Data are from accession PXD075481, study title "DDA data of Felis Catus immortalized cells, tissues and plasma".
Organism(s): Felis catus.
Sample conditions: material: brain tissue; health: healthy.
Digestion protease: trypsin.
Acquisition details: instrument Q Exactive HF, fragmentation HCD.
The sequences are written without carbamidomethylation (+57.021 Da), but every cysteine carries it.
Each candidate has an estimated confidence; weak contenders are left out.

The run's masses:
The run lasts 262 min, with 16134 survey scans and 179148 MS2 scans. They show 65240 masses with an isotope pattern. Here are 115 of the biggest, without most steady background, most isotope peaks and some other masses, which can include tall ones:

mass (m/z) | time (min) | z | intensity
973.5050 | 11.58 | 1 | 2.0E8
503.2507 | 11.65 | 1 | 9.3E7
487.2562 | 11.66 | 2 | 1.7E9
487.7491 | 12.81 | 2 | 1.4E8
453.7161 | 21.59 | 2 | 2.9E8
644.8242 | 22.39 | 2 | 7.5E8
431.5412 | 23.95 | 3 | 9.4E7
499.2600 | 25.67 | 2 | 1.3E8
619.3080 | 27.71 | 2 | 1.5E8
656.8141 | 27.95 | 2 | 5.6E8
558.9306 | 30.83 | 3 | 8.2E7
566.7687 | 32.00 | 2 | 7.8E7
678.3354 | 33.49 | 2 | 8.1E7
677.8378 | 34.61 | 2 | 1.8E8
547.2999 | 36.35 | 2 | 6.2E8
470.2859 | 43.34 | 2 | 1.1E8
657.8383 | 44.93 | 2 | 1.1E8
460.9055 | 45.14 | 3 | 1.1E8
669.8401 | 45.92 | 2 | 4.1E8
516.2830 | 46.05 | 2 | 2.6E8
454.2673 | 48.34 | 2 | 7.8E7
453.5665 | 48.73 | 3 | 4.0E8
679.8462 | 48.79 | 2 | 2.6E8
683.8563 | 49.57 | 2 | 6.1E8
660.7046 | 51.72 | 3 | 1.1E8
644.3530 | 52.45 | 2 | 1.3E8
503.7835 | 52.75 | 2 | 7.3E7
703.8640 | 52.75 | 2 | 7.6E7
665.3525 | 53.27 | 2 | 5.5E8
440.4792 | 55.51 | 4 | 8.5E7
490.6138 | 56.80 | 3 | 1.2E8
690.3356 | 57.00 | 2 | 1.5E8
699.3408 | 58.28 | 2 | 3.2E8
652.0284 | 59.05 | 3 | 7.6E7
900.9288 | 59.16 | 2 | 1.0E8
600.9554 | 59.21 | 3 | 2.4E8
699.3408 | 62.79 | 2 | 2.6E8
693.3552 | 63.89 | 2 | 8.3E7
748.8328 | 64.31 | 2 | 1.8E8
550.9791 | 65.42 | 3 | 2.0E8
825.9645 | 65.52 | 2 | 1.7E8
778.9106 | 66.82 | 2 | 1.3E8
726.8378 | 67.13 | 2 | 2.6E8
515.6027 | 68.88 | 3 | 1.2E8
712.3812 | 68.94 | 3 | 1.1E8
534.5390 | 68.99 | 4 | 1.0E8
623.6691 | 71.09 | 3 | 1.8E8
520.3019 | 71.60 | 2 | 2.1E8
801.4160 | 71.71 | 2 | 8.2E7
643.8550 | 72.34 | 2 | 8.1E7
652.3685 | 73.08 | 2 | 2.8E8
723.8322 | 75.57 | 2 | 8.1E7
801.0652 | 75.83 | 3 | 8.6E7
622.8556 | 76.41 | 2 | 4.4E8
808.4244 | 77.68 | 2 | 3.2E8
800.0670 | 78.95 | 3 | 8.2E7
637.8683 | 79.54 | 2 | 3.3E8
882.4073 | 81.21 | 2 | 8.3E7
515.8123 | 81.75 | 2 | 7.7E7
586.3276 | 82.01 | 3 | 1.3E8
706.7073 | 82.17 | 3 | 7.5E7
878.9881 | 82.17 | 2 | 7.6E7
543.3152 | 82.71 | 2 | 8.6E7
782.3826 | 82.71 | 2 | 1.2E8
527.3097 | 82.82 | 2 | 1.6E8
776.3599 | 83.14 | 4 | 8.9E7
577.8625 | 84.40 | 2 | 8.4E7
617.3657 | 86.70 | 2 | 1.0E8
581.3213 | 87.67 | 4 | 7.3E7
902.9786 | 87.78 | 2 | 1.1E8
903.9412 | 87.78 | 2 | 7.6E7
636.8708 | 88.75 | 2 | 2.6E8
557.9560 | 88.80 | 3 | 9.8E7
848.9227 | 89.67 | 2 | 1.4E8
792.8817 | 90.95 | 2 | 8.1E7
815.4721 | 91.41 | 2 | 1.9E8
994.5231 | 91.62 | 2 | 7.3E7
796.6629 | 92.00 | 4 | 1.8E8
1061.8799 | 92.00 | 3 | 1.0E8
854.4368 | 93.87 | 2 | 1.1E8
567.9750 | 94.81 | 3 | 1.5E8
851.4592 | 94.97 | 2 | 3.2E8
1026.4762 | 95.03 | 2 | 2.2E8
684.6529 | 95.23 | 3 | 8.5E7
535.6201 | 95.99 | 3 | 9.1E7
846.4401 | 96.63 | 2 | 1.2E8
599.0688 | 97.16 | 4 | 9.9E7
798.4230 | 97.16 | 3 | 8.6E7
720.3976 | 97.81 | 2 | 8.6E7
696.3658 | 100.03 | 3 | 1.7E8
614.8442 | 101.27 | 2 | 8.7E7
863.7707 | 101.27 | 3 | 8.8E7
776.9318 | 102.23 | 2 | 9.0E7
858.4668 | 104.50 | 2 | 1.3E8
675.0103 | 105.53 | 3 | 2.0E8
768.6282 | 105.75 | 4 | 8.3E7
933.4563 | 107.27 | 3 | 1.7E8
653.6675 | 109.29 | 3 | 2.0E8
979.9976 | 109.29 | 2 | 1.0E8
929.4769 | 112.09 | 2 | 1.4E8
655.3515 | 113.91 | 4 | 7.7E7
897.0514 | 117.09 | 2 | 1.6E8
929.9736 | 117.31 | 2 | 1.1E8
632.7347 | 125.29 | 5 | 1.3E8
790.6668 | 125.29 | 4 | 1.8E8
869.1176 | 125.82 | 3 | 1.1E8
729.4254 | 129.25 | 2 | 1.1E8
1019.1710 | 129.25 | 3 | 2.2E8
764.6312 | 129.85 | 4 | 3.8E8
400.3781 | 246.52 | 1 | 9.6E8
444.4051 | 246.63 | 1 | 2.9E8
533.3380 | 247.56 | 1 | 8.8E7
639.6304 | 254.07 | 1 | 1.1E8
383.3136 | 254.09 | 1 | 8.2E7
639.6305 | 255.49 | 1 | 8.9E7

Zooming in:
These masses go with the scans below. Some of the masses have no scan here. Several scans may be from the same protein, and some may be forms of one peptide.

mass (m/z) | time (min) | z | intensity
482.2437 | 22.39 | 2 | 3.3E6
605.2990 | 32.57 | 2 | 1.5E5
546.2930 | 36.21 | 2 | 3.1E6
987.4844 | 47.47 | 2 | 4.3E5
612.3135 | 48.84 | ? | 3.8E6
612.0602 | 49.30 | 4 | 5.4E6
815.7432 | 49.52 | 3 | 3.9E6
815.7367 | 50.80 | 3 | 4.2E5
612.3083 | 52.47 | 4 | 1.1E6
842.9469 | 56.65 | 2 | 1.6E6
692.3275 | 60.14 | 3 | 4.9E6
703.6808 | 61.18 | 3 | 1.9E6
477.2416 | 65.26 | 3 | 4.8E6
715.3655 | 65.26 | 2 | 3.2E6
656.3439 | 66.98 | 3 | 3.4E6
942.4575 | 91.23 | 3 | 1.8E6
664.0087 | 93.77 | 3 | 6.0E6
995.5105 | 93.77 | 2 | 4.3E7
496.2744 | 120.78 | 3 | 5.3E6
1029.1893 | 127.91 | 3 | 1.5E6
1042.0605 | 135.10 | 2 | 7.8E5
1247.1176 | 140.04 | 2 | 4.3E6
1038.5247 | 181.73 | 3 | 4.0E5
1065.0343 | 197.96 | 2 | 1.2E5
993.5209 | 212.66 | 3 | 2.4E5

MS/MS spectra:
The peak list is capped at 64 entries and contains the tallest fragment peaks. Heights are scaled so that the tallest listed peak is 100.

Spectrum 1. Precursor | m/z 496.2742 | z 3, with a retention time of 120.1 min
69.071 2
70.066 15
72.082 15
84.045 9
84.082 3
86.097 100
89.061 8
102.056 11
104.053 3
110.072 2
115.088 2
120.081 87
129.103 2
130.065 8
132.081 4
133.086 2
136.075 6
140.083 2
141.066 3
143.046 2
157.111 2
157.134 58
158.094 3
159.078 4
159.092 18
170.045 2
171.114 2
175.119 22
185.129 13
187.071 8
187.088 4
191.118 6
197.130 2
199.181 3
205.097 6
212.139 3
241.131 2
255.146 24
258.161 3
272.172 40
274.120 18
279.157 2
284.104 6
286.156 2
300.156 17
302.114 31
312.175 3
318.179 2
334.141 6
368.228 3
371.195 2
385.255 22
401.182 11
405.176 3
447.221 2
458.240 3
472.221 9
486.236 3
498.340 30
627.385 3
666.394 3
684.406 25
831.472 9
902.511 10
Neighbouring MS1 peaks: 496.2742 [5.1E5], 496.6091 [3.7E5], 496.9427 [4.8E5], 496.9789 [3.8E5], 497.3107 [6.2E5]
Interpretation: AIDWVAFGEIIPR (0.99)
Ions assigned: y(1) = 175.119, y(2) = 272.172, y(3) = 385.255, y(4) = 498.340, y(5) = 627.385, y(6) = 684.406, y(7) = 831.472, y(8) = 902.511, b(2) = 185.129, b(3) = 300.156, b(4) = 486.236, y(1)-17 = 158.094, y(2)-17 = 255.146, y(3)-17 = 368.228, y(6)-18 = 666.394, a(2) = 157.134, a(4) = 458.240, int GE-28 = 159.078, int VA = 171.114, int GE = 187.071, int FG = 205.097, int WV-28 = 258.161, int DW-28 = 274.120, int WV = 286.156, int DW = 302.114, int VAF = 318.179, int FGE = 334.141, int DWV = 401.182, int AFGE = 405.176, int FGEI = 447.221, int DWVA = 472.221, imm(P) = 70.066, imm(V) = 72.082, imm(E-18) = 84.045, imm(L/I) = 86.097, imm(E) = 102.056, imm(F) = 120.081, imm(W) = 159.092

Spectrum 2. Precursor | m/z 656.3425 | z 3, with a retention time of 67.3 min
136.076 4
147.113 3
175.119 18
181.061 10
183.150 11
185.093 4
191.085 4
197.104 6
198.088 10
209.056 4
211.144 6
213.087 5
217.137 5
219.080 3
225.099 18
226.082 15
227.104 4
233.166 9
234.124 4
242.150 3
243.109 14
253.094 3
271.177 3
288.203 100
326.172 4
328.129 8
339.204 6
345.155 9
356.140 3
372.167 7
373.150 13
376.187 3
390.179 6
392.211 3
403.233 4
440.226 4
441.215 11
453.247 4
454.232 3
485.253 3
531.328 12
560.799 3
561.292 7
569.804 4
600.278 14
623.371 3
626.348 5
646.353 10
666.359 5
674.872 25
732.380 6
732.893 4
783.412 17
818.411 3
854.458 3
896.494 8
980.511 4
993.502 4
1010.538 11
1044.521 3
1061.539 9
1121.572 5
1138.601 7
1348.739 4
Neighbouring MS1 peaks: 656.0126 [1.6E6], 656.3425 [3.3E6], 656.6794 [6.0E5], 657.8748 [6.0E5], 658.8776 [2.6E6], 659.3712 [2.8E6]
Interpretation: unknown

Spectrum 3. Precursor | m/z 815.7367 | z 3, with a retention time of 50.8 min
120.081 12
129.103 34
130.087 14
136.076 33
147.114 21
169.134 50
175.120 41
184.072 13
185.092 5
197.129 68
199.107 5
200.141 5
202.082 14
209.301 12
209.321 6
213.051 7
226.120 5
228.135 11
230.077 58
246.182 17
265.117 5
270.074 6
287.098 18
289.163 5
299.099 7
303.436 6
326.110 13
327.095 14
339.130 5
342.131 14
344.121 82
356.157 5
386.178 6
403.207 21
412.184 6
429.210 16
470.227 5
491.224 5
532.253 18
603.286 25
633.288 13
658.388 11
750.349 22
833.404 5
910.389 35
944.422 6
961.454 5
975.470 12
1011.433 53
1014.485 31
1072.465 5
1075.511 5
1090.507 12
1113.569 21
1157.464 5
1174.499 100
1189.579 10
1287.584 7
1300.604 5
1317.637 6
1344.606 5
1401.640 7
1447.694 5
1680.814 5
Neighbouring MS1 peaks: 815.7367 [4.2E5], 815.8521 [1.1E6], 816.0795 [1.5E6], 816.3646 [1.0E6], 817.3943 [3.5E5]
Interpretation: VPVPEDKYTVQVDAEEREDVK (0.90)
Ions assigned: y(1) = 147.114, y(2) = 246.182, y(8) = 975.470, y(9) = 1090.507, y(10) = 1189.579, y(11) = 1317.637, y(14) = 1680.814, y(18)^2 = 1075.511, b(2) = 197.129, y(1)-18 = 129.103, y(1)-17 = 130.087, y(11)-17 = 1300.604, a(2) = 169.134, int PED = 342.131, int PEDK = 470.227, int PEDKY = 633.288, imm(Y) = 136.076
Another precursor seems to contribute: NDGGIYTCFAENNR (2+, m/z 815.85): y(1) = 175.120, b(2) = 230.077, b(3) = 287.098, y(2) = 289.163, b(4) = 344.121, y(3) = 403.207, y(4) = 532.253, y(5) = 603.286, y(7) = 910.389, y(8) = 1011.433, y(9) = 1174.499, y(10) = 1287.584, y(11) = 1344.606

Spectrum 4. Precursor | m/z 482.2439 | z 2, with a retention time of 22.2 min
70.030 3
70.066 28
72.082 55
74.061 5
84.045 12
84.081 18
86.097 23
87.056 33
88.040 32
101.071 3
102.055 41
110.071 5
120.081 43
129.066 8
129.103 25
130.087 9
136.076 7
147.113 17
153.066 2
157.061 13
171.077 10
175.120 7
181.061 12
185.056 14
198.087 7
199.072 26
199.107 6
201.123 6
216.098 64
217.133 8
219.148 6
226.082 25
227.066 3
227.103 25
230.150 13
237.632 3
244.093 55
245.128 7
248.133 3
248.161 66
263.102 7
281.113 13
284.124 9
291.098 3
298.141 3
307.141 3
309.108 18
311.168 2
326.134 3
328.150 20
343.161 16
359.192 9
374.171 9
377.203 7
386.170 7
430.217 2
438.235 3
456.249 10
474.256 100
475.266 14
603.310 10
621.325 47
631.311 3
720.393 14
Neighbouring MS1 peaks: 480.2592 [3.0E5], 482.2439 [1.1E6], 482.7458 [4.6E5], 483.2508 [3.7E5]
Interpretation: NEVFPETK (0.99)
Ions assigned: y(1) = 147.113, y(2) = 248.161, y(3) = 377.203, y(4) = 474.256, y(4)^2 = 237.632, y(5) = 621.325, y(5)^2 = 311.168, y(6) = 720.393, b(2) = 244.093, b(3) = 343.161, y(1)-18 = 129.103, y(1)-17 = 130.087, y(2)-18 = 230.150, y(3)-18 = 359.192, y(4)-18 = 456.249, y(5)-18 = 603.310, b(2)-18 = 226.082, b(2)-17 = 227.066, b(3)-17 = 326.134, a(1) = 87.056, a(2) = 216.098, int PE-28 = 199.107, int FP-28 = 217.133, int PE = 227.103, int FP = 245.128, int PET = 328.150, int FPE = 374.171, imm(P) = 70.066, imm(V) = 72.082, imm(T) = 74.061, imm(E-18) = 84.045, imm(K-17) = 84.081, imm(E) = 102.055, imm(F) = 120.081

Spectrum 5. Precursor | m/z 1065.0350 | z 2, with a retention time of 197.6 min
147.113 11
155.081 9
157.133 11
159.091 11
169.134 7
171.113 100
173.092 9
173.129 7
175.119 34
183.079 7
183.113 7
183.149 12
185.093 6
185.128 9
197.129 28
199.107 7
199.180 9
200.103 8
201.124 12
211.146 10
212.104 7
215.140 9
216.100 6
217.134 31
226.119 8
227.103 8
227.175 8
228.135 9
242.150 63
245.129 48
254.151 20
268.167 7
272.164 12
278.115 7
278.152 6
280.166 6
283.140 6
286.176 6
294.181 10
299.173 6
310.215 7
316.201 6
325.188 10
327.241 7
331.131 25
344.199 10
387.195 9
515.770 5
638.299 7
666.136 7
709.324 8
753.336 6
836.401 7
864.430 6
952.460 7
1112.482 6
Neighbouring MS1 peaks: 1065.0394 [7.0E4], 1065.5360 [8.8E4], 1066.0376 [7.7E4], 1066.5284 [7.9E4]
Interpretation: not identified

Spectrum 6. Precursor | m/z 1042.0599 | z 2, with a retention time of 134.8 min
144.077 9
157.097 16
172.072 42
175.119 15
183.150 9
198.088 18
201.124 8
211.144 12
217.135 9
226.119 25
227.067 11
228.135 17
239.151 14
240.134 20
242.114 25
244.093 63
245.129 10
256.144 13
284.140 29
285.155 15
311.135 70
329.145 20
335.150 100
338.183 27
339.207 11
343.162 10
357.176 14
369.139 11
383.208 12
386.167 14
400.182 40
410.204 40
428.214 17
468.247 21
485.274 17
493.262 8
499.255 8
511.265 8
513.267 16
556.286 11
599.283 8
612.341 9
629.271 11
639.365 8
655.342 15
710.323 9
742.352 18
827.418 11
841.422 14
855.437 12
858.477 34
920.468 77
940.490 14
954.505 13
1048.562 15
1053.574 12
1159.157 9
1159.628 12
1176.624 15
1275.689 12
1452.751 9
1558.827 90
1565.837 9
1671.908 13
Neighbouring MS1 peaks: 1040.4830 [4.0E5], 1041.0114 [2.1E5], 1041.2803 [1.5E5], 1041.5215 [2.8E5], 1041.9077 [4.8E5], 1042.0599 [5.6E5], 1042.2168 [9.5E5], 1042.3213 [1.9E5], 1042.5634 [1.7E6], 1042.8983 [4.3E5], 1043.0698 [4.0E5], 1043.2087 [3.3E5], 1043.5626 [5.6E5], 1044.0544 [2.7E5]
Interpretation: (+42.01)-AQSVNITELNLPQLEMLK (0.90)
Ions assigned: y(7) = 858.477, b(2) = 242.114, b(3) = 329.145, b(4) = 428.214, b(6) = 655.342, b(3)-18 = 311.135, b(4)-18 = 410.204

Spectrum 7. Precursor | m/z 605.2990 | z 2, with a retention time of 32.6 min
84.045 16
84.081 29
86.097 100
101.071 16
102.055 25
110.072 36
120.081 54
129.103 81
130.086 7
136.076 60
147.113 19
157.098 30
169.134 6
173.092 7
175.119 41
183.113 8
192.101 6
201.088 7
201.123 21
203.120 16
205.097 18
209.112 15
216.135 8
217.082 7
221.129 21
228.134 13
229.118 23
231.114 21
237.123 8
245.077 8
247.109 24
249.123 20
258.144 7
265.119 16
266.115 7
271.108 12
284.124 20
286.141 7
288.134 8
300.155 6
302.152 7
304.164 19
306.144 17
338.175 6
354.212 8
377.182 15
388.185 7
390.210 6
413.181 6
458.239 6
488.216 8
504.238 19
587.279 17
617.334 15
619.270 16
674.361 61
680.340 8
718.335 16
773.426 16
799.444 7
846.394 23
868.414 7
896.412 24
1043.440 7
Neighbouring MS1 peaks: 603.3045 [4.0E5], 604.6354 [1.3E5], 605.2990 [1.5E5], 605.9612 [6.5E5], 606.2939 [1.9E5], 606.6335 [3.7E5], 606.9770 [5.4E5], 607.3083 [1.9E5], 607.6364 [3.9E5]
Interpretation: YTVQVDAEER (0.99)
Ions assigned: y(1) = 175.119, y(2) = 304.164, y(4) = 504.238, y(5) = 619.270, y(6) = 718.335, y(7) = 846.394, b(2) = 265.119, b(2)-18 = 247.109, a(2) = 237.123, int VDA = 286.141, imm(E-18) = 84.045, imm(Q) = 101.071, imm(E) = 102.055, imm(Y) = 136.076

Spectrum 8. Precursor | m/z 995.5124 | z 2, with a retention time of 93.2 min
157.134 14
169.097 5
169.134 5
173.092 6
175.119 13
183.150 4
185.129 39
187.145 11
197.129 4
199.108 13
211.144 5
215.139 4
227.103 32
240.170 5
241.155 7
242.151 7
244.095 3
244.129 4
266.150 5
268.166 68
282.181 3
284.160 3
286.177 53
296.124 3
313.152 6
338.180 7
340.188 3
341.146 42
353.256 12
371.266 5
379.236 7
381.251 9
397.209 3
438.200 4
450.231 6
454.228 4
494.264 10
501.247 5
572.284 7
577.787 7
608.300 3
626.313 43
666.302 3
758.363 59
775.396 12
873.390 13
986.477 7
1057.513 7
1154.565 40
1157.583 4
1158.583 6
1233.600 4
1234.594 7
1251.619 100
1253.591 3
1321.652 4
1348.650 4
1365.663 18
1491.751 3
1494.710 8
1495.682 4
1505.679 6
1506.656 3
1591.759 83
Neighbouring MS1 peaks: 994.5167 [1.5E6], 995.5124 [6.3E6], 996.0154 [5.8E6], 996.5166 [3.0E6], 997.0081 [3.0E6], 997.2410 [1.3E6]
Interpretation: LATLPENPPAIDWAYYR (0.99)
Ions assigned: y(1) = 175.119, y(2) = 338.180, y(3) = 501.247, y(4) = 572.284, y(5) = 758.363, y(6) = 873.390, y(7) = 986.477, y(8) = 1057.513, y(9) = 1154.565, y(9)^2 = 577.787, y(10) = 1251.619, y(10)^2 = 626.313, y(11) = 1365.663, y(12) = 1494.710, y(13) = 1591.759, b(2) = 185.129, b(3) = 286.177, y(10)-18 = 1233.600, y(10)-17 = 1234.594, b(3)-18 = 268.166, b(4)-18 = 381.251, a(2) = 157.134, int PA = 169.097, int AT = 173.092, int LP-28 = 183.150, int TL-28 = 187.145, int TL-18 = 197.129, int PE-28 = 199.108, int LP = 211.144, int TL = 215.139, int PE = 227.103, int EN = 244.095, int PPA = 266.150, int PAI = 282.181, int LPE = 340.188, int PEN = 341.146, int PPAI = 379.236, int PAID = 397.209, int PENP = 438.200, int LPEN = 454.228, int PPAID = 494.264

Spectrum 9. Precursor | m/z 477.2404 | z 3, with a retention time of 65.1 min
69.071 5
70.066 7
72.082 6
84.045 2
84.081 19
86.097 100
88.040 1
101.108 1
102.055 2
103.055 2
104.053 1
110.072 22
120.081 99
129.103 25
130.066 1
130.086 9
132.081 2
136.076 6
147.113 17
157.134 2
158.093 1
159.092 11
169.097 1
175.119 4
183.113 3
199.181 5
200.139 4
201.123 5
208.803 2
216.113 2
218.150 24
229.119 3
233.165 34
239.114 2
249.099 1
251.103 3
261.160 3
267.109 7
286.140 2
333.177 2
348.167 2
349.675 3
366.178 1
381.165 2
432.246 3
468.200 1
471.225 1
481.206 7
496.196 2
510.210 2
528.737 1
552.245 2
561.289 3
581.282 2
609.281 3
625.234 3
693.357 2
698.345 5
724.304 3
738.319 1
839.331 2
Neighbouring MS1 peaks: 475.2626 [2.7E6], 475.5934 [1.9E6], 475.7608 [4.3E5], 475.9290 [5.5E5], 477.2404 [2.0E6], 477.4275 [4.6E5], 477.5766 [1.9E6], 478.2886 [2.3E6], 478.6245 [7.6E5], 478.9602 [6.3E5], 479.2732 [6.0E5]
Interpretation: FIIDGWHEVDAK (0.99)
Ions assigned: y(1) = 147.113, y(2) = 218.150, y(3) = 333.177, y(4) = 432.246, y(5) = 561.289, y(6) = 698.345, y(6)^2 = 349.675, y(8)^2 = 471.225, y(9)^2 = 528.737, b(2) = 261.160, y(1)-18 = 129.103, y(1)-17 = 130.086, y(2)-18 = 200.139, y(2)-17 = 201.123, a(2) = 233.165, int ID = 229.119, int HE-28 = 239.114, int HE-18 = 249.099, int HE = 267.109, int IDG = 286.140, int HEV-18 = 348.167, int HEV = 366.178, int GWH = 381.165, int HEVD = 481.206, int DGWH = 496.196, int GWHE = 510.210, imm(V) = 72.082, imm(E-18) = 84.045, imm(K-17) = 84.081, imm(L/I) = 86.097, imm(D) = 88.040, imm(K) = 101.108, imm(E) = 102.055, imm(H) = 110.072, imm(F) = 120.081, imm(W) = 159.092

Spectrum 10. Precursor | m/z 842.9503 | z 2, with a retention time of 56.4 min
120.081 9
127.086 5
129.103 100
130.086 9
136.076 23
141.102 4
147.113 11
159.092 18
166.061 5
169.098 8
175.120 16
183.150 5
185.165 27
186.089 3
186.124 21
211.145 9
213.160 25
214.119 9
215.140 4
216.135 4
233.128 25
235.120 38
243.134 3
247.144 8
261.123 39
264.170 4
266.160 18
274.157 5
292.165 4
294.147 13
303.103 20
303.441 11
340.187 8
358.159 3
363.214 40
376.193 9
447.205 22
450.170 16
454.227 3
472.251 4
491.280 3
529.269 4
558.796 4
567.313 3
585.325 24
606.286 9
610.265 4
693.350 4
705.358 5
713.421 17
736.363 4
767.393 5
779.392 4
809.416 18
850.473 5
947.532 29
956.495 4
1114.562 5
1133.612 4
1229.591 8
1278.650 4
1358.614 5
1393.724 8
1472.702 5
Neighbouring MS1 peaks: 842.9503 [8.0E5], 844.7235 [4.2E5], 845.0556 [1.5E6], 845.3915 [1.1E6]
Interpretation: KYPYWPHKPIENL (0.98)
Ions assigned: y(5) = 585.325, y(6) = 713.421, y(7) = 850.473, y(8) = 947.532, y(9) = 1133.612, y(9)^2 = 567.313, y(11) = 1393.724, b(2) = 292.165, y(3)-17 = 358.159, y(9)-17^2 = 558.796, y(10)-18 = 1278.650, b(2)-18 = 274.157, a(2) = 264.170, imm(Y) = 136.076, imm(W) = 159.092

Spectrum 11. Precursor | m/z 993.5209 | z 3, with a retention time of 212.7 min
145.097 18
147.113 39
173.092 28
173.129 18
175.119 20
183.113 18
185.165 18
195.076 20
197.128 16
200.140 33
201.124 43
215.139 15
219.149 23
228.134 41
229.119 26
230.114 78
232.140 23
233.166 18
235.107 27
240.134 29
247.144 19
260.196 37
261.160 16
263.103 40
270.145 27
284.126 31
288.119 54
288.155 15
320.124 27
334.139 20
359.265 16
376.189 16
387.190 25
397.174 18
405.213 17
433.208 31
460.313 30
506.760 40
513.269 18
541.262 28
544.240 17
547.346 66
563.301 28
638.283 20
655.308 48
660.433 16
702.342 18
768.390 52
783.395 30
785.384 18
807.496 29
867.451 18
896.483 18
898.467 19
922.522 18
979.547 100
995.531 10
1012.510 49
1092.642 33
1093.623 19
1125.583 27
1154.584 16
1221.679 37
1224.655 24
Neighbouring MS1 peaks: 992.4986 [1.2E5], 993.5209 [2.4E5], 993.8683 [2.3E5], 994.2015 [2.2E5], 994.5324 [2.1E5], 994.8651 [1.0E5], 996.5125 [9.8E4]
Interpretation: TQKPGESGINIVTADFVELGDFISTVIK (0.99)
Ions assigned: y(1) = 147.113, y(2) = 260.196, y(3) = 359.265, y(4) = 460.313, y(5) = 547.346, y(6) = 660.433, y(7) = 807.496, y(8) = 922.522, y(9) = 979.547, y(10) = 1092.642, y(11) = 1221.679, b(2) = 230.114, b(4)^2 = 228.134, b(8) = 785.384, b(9) = 898.467, b(10) = 1012.510, b(10)^2 = 506.760, b(11) = 1125.583, b(11)^2 = 563.301, b(12) = 1224.655, y(14)-17^2 = 783.395, int TA-28 = 145.097, int TA = 173.092, int VT-28 = 173.129, int VT-18 = 183.113, int VT = 201.124, int FV-28 = 219.149, int VE = 229.119, int FI-28 = 233.166, int DF-28 = 235.107, int FV = 247.144, int FI = 261.160, int DF = 263.103, int STV-18 = 270.145, int PGE = 284.126, int TAD = 288.119, int STV = 288.155, int GDF = 320.124, int ADF = 334.139, int FVE = 376.189, int ESGI = 387.190, int ADFV = 433.208, int PGESGI = 541.262

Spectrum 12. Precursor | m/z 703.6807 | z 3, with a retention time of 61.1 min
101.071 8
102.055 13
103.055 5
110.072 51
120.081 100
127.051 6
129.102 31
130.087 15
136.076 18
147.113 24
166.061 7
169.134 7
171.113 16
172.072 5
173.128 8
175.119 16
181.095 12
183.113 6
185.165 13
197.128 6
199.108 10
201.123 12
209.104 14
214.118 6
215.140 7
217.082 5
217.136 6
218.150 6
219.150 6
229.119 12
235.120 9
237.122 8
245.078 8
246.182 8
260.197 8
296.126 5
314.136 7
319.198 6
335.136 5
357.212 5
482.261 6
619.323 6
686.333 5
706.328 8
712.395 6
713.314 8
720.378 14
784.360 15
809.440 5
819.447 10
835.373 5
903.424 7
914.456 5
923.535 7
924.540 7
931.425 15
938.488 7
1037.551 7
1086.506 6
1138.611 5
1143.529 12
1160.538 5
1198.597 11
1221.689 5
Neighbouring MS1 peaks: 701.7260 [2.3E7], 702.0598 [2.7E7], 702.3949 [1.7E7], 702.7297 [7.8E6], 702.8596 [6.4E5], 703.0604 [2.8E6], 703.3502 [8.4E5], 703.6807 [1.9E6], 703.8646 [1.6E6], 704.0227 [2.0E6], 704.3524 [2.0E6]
Interpretation: IVDRIDSDGDGFVTTEELK (0.99)
Ions assigned: y(1) = 147.113, y(2) = 260.197, y(6) = 720.378, y(7) = 819.447, b(6) = 712.395, b(8) = 914.456, b(10) = 1086.506, b(11) = 1143.529, y(1)-18 = 129.102, y(1)-17 = 130.087, b(13)-18^2 = 686.333, a(2) = 185.165, imm(E) = 102.055, imm(F) = 120.081
Another precursor seems to contribute: GNPTVEVDLYTAK (2+, m/z 703.86): b(2) = 172.072, y(2) = 218.150, y(3) = 319.198, y(4) = 482.261, y(7) = 809.440, y(8) = 938.488, y(9) = 1037.551

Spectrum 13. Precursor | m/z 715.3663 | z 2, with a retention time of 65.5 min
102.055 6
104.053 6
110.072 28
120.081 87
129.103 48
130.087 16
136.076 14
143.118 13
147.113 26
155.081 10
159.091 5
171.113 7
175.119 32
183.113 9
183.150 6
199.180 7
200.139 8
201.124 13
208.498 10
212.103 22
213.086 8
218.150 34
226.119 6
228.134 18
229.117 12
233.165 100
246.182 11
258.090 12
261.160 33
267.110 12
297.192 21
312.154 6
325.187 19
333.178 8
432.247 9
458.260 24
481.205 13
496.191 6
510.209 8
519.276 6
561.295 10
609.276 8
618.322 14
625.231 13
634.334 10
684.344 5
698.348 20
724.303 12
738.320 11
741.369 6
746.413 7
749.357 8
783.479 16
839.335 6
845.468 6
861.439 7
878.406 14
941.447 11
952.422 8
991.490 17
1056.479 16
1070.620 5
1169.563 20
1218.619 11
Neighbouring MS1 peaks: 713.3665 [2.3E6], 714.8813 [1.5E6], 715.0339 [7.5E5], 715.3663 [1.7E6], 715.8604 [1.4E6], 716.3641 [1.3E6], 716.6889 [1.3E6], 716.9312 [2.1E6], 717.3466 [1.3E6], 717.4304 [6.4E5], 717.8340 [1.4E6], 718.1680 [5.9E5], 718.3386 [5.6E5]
Same neutral mass as scan 9, at another charge and at about the same time. Shared peaks include scan 9's b(2), y(1), y(2), y(3), y(4), y(5) and y(6).
Interpretation: FIIDGWHEVDAK (0.99)
Ions assigned: y(1) = 147.113, y(2) = 218.150, y(3) = 333.178, y(4) = 432.247, y(5) = 561.295, y(6) = 698.348, y(8) = 941.447, y(9) = 1056.479, y(10) = 1169.563, b(2) = 261.160, y(1)-18 = 129.103, y(1)-17 = 130.087, y(2)-18 = 200.139, y(2)-17 = 201.124, a(2) = 233.165, int ID = 229.117, int HE = 267.110, int HEVD = 481.205, int GWHE = 510.209, imm(E) = 102.055, imm(H) = 110.072, imm(F) = 120.081, imm(W) = 159.091
Another precursor seems to contribute: IPGGIIEDSCVLR (2+, m/z 714.88): y(1) = 175.119, b(4) = 325.187, y(5) = 634.334, y(7) = 878.406, y(8) = 991.490, y(11) = 1218.619

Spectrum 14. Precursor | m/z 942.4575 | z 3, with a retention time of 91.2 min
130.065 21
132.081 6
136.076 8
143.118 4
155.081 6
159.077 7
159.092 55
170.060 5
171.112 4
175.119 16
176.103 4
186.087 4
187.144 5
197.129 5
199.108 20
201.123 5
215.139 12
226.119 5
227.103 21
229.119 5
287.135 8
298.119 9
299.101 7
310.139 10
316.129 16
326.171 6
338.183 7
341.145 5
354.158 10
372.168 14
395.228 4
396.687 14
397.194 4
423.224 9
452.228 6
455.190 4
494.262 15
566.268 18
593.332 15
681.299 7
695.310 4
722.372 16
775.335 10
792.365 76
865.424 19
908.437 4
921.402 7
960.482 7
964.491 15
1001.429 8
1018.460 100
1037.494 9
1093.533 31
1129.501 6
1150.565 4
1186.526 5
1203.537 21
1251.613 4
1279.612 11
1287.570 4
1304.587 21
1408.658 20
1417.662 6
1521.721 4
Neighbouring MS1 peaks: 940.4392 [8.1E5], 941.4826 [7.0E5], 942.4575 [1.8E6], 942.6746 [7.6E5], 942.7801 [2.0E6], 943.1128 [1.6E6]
Interpretation: SFHPPDIAVEWEITGQPEPENNYR (0.99)
Ions assigned: y(1) = 175.119, y(2) = 338.183, y(3) = 452.228, y(5) = 695.310, y(6) = 792.365, y(6)^2 = 396.687, y(7) = 921.402, y(8) = 1018.460, y(10) = 1203.537, y(11) = 1304.587, y(12) = 1417.662, b(3) = 372.168, b(5) = 566.268, b(6) = 681.299, b(8) = 865.424, b(9) = 964.491, b(10) = 1093.533, b(11) = 1279.612, b(12) = 1408.658, b(13) = 1521.721, y(6)-17 = 775.335, y(8)-17 = 1001.429, y(9)-17 = 1129.501, y(10)-17 = 1186.526, y(11)-17 = 1287.570, b(3)-18 = 354.158, a(11) = 1251.613, int AV-28 = 143.118, int TG = 159.077, int AV = 171.112, int GQ = 186.087, int IT-28 = 187.144, int IT-18 = 197.129, int PE-28 = 199.108, int DI-28 = 201.123, int IT = 215.139, int QP = 226.119, int PE = 227.103, int DI = 229.119, int TGQ = 287.135, int EW-18 = 298.119, int PPD = 310.139, int EW = 316.129, int PDI = 326.171, int PEN = 341.145, int PPDI = 423.224, int PENN = 455.190, int PPDIA = 494.262, int PPDIAV = 593.332, imm(Y) = 136.076, imm(W) = 159.092

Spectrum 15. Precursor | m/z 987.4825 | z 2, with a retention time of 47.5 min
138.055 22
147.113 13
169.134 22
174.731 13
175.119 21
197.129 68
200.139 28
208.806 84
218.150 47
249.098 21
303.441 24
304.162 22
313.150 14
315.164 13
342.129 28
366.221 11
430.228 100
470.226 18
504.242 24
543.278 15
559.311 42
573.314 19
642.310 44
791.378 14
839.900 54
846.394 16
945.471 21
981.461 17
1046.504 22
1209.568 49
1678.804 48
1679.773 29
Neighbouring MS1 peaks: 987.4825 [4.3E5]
Relative to scan 3, the neutral mass is about 471.24 Da lighter. The peaks in common include scan 3's b(2). Shifted by that mass, divided by the ion's charge: that scan's y(8) to 504.242 (y(4) here), y(11) to 846.394 (y(7) here), y(14) to 1209.568 (y(10) here), y(18)^2 to 839.900 (y(14)^2 here).
Interpretation: VPVPEDKYTVQVDAEER (0.99)
Ions assigned: y(1) = 175.119, y(2) = 304.162, y(4) = 504.242, y(7) = 846.394, y(8) = 945.471, y(9) = 1046.504, y(10) = 1209.568, y(13)^2 = 791.378, y(14) = 1678.804, y(14)^2 = 839.900, b(2) = 197.129, a(2) = 169.134, int PED = 342.129, int PEDK = 470.226

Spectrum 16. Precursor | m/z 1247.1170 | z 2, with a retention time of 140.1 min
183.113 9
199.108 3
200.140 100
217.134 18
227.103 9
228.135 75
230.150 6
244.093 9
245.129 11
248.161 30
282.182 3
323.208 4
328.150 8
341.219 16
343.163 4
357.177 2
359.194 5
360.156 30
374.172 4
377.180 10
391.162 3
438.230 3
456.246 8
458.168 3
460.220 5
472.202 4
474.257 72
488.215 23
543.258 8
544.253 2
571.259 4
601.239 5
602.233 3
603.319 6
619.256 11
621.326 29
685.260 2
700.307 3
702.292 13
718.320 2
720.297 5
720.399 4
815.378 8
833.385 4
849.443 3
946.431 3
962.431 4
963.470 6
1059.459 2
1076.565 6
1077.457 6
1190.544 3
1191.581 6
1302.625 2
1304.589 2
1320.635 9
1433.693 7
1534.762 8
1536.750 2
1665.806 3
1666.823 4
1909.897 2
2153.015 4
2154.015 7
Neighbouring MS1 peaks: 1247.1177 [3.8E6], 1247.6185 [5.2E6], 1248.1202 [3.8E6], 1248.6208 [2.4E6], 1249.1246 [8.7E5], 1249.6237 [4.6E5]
Relative to scan 4, this peptide measures about 1529.75 Da heavier. Recurring here: scan 4's y(2), y(4), y(5) and y(6).
Interpretation: NIIPFDQMTIEDLNEVFPETK (0.99)
Ions assigned: y(2) = 248.161, y(4) = 474.257, y(5) = 621.326, y(6) = 720.399, y(7) = 849.443, y(9) = 1076.565, y(10) = 1191.581, y(11) = 1320.635, y(13) = 1534.762, y(14) = 1665.806, y(18) = 2153.015, b(2) = 228.135, b(3) = 341.219, y(2)-18 = 230.150, y(3)-18 = 359.194, y(4)-18 = 456.246, y(5)-18 = 603.319, y(16)-17^2 = 946.431, b(3)-18 = 323.208, a(2) = 200.140, int PE-28 = 199.108, int PF-28 = 217.134, int PE = 227.103, int DQ = 244.093, int PF = 245.129, int PET = 328.150, int DLN = 343.163, int LNE = 357.177, int PFD = 360.156, int FPE = 374.172, int FDQ = 391.162, int EDLN = 472.202, int PFDQ = 488.215, int PFDQM = 619.256, y(14) 13C = 1666.823, y(18) 13C = 2154.015

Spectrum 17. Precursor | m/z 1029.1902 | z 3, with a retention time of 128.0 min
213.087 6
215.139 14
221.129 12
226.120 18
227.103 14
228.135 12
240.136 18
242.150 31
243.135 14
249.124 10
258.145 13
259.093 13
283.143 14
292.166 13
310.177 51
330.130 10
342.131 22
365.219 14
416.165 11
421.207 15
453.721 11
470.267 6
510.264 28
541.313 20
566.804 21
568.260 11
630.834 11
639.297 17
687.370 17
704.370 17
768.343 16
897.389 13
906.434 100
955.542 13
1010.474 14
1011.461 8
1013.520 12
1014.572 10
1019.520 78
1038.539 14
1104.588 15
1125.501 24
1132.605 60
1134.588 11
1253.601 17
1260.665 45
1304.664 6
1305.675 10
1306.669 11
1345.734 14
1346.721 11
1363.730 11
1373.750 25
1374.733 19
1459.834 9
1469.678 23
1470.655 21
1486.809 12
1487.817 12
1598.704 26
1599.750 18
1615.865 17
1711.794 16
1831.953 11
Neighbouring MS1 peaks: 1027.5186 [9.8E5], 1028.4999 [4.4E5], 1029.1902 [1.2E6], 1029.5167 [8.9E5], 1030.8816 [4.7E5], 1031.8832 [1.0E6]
Interpretation: RLEAAYSDLLQLLESEKDLEEAEEYK as its M+1 isotope (0.99)
Ions assigned: y(2) = 310.177, y(4) = 568.260, y(5) = 639.297, y(6) = 768.343, y(7) = 897.389, y(8) = 1010.474, y(9) = 1125.501, y(10) = 1253.601, y(12) = 1469.678, y(13) = 1598.704, y(14) = 1711.794, b(4) = 470.267, b(5) = 541.313, b(6) = 704.370, b(8) = 906.434, b(8)^2 = 453.721, b(9) = 1019.520, b(9)^2 = 510.264, b(10) = 1132.605, b(10)^2 = 566.804, b(11) = 1260.665, b(11)^2 = 630.834, b(12) = 1373.750, b(12)^2 = 687.370, b(13) = 1486.809, b(14) = 1615.865, b(16) = 1831.953, y(2)-18 = 292.166, y(3)-18 = 421.207, int LE-28 = 215.139, int EK-18 = 240.136, int LQ = 242.150, int LE = 243.135, int EK = 258.145, int EE = 259.093, int EEA = 330.130, b(13) 13C = 1487.817

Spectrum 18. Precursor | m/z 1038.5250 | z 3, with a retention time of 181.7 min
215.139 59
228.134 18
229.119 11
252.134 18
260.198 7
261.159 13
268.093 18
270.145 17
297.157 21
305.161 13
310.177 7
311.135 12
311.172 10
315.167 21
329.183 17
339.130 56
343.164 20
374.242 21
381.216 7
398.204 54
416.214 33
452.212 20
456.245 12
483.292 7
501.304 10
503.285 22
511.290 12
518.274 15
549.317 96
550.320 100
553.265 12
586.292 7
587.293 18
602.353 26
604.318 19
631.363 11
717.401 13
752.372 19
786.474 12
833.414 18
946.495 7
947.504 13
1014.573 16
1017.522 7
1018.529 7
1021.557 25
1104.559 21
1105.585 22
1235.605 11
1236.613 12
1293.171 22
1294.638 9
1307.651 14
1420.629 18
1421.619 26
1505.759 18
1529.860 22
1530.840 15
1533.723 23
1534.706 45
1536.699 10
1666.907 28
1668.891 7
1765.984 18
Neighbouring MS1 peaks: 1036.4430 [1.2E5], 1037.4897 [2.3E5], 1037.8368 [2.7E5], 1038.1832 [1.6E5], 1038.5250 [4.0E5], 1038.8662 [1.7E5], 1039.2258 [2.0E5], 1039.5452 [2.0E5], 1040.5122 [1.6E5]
Interpretation: TLNSISTSTDAASVVHSTDLVVEAIVENLK (0.90)
Ions assigned: y(2) = 260.198, y(3) = 374.242, y(4) = 503.285, y(5) = 602.353, y(7) = 786.474, y(9) = 1014.573, y(14) = 1529.860, y(15) = 1666.907, y(16) = 1765.984, y(25)^2 = 1293.171, b(2) = 215.139, b(3) = 329.183, b(4) = 416.214, b(3)-18 = 311.172, b(4)-18 = 398.204, b(5)-18 = 511.290, int LNS-18 = 297.157, int LNS = 315.167, int VEN = 343.164, int IVEN = 456.245

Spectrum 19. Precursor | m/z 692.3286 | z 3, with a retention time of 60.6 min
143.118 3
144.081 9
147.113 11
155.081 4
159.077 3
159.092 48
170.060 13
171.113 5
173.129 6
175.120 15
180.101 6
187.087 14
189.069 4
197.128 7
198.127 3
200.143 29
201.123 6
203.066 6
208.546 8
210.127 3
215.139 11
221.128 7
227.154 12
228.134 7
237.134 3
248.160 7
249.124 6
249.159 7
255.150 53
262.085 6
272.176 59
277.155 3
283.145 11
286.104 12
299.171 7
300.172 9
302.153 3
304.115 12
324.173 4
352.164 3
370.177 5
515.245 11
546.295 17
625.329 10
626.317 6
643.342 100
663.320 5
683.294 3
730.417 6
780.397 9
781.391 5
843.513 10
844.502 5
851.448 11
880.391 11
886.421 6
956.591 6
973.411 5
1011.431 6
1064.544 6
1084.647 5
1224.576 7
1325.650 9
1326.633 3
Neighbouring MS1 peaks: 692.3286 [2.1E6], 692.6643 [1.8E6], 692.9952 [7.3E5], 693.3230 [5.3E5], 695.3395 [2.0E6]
Interpretation: WLSDTFTCNVAHPPSNTK (0.99)
Ions assigned: y(1) = 147.113, y(2) = 248.160, y(5) = 546.295, y(6) = 643.342, y(7) = 780.397, y(8) = 851.448, y(10) = 1064.544, y(11) = 1224.576, y(12) = 1325.650, y(12)^2 = 663.320, b(2) = 300.172, b(8) = 1011.431, y(6)-18 = 625.329, y(6)-17 = 626.317, a(2) = 272.176, int VA-28 = 143.118, int VA = 171.113, int LS-28 = 173.129, int LS = 201.123, int SD = 203.066, int TF-28 = 221.128, int TF = 249.124, int TC = 262.085, int SDT-18 = 286.104, int SDT = 304.115, imm(W) = 159.092
Another precursor seems to contribute: QAVQILQQVTVR (2+, m/z 691.91): y(1) = 175.120, b(3) = 299.171, y(7) = 843.513, y(8) = 956.591, y(9) = 1084.647

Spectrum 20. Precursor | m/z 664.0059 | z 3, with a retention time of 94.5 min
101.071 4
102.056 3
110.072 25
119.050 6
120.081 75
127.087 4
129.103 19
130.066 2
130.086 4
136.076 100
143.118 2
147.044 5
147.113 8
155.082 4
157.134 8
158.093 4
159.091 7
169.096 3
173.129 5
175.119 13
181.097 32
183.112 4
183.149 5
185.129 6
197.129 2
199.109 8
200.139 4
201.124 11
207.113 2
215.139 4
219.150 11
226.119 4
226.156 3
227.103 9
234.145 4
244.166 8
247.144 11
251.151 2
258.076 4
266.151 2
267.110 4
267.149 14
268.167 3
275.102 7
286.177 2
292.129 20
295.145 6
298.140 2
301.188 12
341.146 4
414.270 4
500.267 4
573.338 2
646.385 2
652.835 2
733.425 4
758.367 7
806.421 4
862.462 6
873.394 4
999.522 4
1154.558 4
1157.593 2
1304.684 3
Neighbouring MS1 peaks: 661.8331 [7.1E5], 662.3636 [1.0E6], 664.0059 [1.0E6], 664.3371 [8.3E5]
Interpretation: YQVFFFGTHETAFLGPK as its M+1 isotope (0.90)
Ions assigned: y(1) = 147.113, y(2) = 244.166, y(3) = 301.188, y(4) = 414.270, y(7) = 733.425, y(8) = 862.462, y(9) = 999.522, y(9)^2 = 500.267, y(11) = 1157.593, y(12)^2 = 652.835, b(2) = 292.129, y(1)-18 = 129.103, y(1)-17 = 130.086, y(2)-18 = 226.156, b(2)-17 = 275.102, int GP-28 = 127.087, int GP = 155.082, int VF-28 = 219.150, int VF = 247.144, int HE = 267.110, int FF-28 = 267.149, int LGP = 268.167, int FF = 295.145, imm(Q) = 101.071, imm(E) = 102.056, imm(H) = 110.072, imm(F) = 120.081, imm(Y) = 136.076

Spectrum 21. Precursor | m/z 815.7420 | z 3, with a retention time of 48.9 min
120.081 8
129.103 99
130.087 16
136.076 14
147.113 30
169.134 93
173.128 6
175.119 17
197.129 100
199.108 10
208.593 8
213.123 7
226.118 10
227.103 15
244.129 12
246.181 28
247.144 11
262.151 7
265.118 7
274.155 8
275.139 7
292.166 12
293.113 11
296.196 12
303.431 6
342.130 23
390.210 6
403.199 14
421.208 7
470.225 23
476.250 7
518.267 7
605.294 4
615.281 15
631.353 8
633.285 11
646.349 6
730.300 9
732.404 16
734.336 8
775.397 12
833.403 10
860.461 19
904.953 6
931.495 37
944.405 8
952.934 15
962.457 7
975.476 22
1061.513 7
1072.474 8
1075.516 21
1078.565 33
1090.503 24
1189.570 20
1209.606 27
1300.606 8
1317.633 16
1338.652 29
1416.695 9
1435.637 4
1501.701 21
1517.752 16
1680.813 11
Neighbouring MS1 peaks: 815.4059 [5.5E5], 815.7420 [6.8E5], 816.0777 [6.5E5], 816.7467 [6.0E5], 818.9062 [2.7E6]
Same precursor as scan 3, but 2 min earlier. The peaks in common include scan 3's y(1), y(2), y(8), y(9), y(10), y(11), y(14) and y(18)^2.
Interpretation: VPVPEDKYTVQVDAEEREDVK (0.99)
Ions assigned: y(1) = 147.113, y(2) = 246.181, y(5) = 646.349, y(6) = 775.397, y(8) = 975.476, y(9) = 1090.503, y(10) = 1189.570, y(11) = 1317.633, y(12) = 1416.695, y(13) = 1517.752, y(14) = 1680.813, y(15)^2 = 904.953, y(16)^2 = 962.457, y(18)^2 = 1075.516, b(2) = 197.129, b(3) = 296.196, y(1)-18 = 129.103, y(1)-17 = 130.087, y(11)-17 = 1300.606, a(2) = 169.134, int PE-28 = 199.108, int PE = 227.103, int DK = 244.129, int YT = 265.118, int KY = 292.166, int PED = 342.130, int PEDK = 470.225, int PEDKY = 633.285, int PEDKYT = 734.336, imm(Y) = 136.076

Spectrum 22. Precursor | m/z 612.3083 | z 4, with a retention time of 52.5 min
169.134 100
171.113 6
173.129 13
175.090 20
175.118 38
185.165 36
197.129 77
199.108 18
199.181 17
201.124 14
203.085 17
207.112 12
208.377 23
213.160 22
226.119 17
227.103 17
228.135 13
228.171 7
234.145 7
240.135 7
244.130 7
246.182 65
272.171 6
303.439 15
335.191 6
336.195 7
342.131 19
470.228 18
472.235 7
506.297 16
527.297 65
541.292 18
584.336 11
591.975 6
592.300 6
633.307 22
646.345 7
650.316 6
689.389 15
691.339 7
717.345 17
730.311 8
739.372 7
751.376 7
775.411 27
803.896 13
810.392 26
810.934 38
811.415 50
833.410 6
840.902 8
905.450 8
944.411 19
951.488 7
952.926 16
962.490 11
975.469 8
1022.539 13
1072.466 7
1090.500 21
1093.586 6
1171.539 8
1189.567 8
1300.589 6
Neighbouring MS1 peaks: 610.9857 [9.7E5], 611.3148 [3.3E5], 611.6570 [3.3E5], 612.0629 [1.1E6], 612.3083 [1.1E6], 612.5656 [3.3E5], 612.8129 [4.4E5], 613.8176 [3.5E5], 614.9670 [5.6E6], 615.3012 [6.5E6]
Interpretation: VPVPEDKYTVQVDAEEREDVK as its M+1 isotope (0.75); or VPVPEDKYTVQ(+0.98)VDAEEREDVK (0.10)
Ions assigned (first sequence): y(2) = 246.182, y(5) = 646.345, y(8) = 975.469, y(9) = 1090.500, y(10) = 1189.567, y(14)^2 = 840.902, y(18)^3 = 717.345, b(2) = 197.129, y(2)-18 = 228.171, y(4)-18 = 472.235, y(10)-18 = 1171.539, y(11)-17 = 1300.589, y(11)-18^2 = 650.316, a(2) = 169.134, int PED = 342.131

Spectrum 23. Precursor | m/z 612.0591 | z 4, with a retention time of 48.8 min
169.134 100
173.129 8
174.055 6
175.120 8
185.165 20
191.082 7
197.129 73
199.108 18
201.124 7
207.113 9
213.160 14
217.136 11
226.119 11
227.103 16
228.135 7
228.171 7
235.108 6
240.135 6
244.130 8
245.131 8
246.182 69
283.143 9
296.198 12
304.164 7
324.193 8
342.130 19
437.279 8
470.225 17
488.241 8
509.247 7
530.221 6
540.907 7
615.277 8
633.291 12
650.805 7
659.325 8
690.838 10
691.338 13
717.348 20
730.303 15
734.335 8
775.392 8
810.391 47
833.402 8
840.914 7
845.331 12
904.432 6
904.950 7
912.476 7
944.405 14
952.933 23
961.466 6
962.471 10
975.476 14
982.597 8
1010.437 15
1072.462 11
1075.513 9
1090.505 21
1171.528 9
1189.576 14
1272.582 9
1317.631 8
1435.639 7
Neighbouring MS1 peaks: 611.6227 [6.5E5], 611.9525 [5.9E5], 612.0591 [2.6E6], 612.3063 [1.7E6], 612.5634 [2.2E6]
Same neutral mass as scan 21, at another charge and at about the same time. Shared peaks include that scan's y(6), y(8), y(9), y(10), y(11), y(15)^2, y(16)^2 and y(18)^2.
Interpretation: VPVPEDKYTVQVDAEEREDVK (0.99)
Ions assigned: y(2) = 246.182, y(6) = 775.392, y(7) = 904.432, y(8) = 975.476, y(8)^2 = 488.241, y(9) = 1090.505, y(10) = 1189.576, y(11) = 1317.631, y(11)^2 = 659.325, y(14)^2 = 840.914, y(15)^2 = 904.950, y(16)^2 = 962.471, y(18)^2 = 1075.513, y(18)^3 = 717.348, b(2) = 197.129, b(3) = 296.198, y(2)-18 = 228.171, y(11)-17^2 = 650.805, a(2) = 169.134, int TV-28 = 173.129, int PE-28 = 199.108, int TV = 201.124, int PE = 227.103, int VQ = 228.135, int DK = 244.130, int PED = 342.130, int PEDK = 470.225, int ERED = 530.221, int PEDKY = 633.291, int PEDKYT = 734.335

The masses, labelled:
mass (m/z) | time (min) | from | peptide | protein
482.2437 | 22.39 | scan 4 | NEVFPETK | ATP5PD
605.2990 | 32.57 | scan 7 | YTVQVDAEER | ATP5PD
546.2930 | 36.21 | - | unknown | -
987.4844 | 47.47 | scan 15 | VPVPEDKYTVQVDAEER | ATP5PD
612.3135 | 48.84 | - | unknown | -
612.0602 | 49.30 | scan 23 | VPVPEDKYTVQVDAEEREDVK | ATP5PD
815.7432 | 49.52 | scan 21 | VPVPEDKYTVQVDAEEREDVK | ATP5PD
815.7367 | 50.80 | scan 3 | VPVPEDKYTVQVDAEEREDVK | ATP5PD
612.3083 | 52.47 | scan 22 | VPVPEDKYTVQVDAEEREDVK as its M+1 isotope (uncertain) | ATP5PD
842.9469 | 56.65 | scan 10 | KYPYWPHKPIENL | ATP5PD
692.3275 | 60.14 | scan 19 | WLSDTFTCNVAHPPSNTK | IgG constant region (A0A291NHF4)
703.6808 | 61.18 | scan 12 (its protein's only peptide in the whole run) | IVDRIDSDGDGFVTTEELK | RCN1 (rests on one peptide)
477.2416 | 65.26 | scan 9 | FIIDGWHEVDAK | HADH
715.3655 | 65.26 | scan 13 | FIIDGWHEVDAK | HADH
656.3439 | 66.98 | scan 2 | unknown | -
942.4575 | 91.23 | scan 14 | SFHPPDIAVEWEITGQPEPENNYR | IgG constant region (A0A291NHF4)
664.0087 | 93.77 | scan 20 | YQVFFFGTHETAFLGPK as its M+1 isotope | HDGF
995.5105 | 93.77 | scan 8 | LATLPENPPAIDWAYYR | ATP5PD
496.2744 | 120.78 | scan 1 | AIDWVAFGEIIPR | ATP5PD
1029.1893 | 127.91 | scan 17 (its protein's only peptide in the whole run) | RLEAAYSDLLQLLESEKDLEEAEEYK as its M+1 isotope | TBCA (rests on one peptide)
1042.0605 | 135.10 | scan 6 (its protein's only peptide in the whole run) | (+42.01)-AQSVNITELNLPQLEMLK | PFDN5 (rests on one peptide)
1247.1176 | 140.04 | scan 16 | NIIPFDQMTIEDLNEVFPETK | ATP5PD
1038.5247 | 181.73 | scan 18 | TLNSISTSTDAASVVHSTDLVVEAIVENLK | HADH
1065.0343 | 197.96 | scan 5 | unknown | -
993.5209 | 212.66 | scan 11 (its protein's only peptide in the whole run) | TQKPGESGINIVTADFVELGDFISTVIK | PLCXD3 (rests on one peptide)

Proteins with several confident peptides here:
- Scans 1, 3, 4, 7, 8, 10, 15, 16, 21, 22 and 23: 8 peptides of ATP synthase subunit d, mitochondrial (ATP5PD, A0ABI8AKQ6). These scans cover residues 10-22, 42-58, 79-99, 172-192 and 197-209 of its 209 residues.
- Scans 9, 13 and 18: 2 peptides of 3-hydroxyacyl-CoA dehydrogenase (HADH, A0ABI7YC58). These scans cover residues 96-125 and 272-283 of its 314 residues.
- Scans 14 and 19: 2 peptides of IgG constant region (A0A291NHF4). These scans cover residues 106-123 and 287-310 of its 365 residues.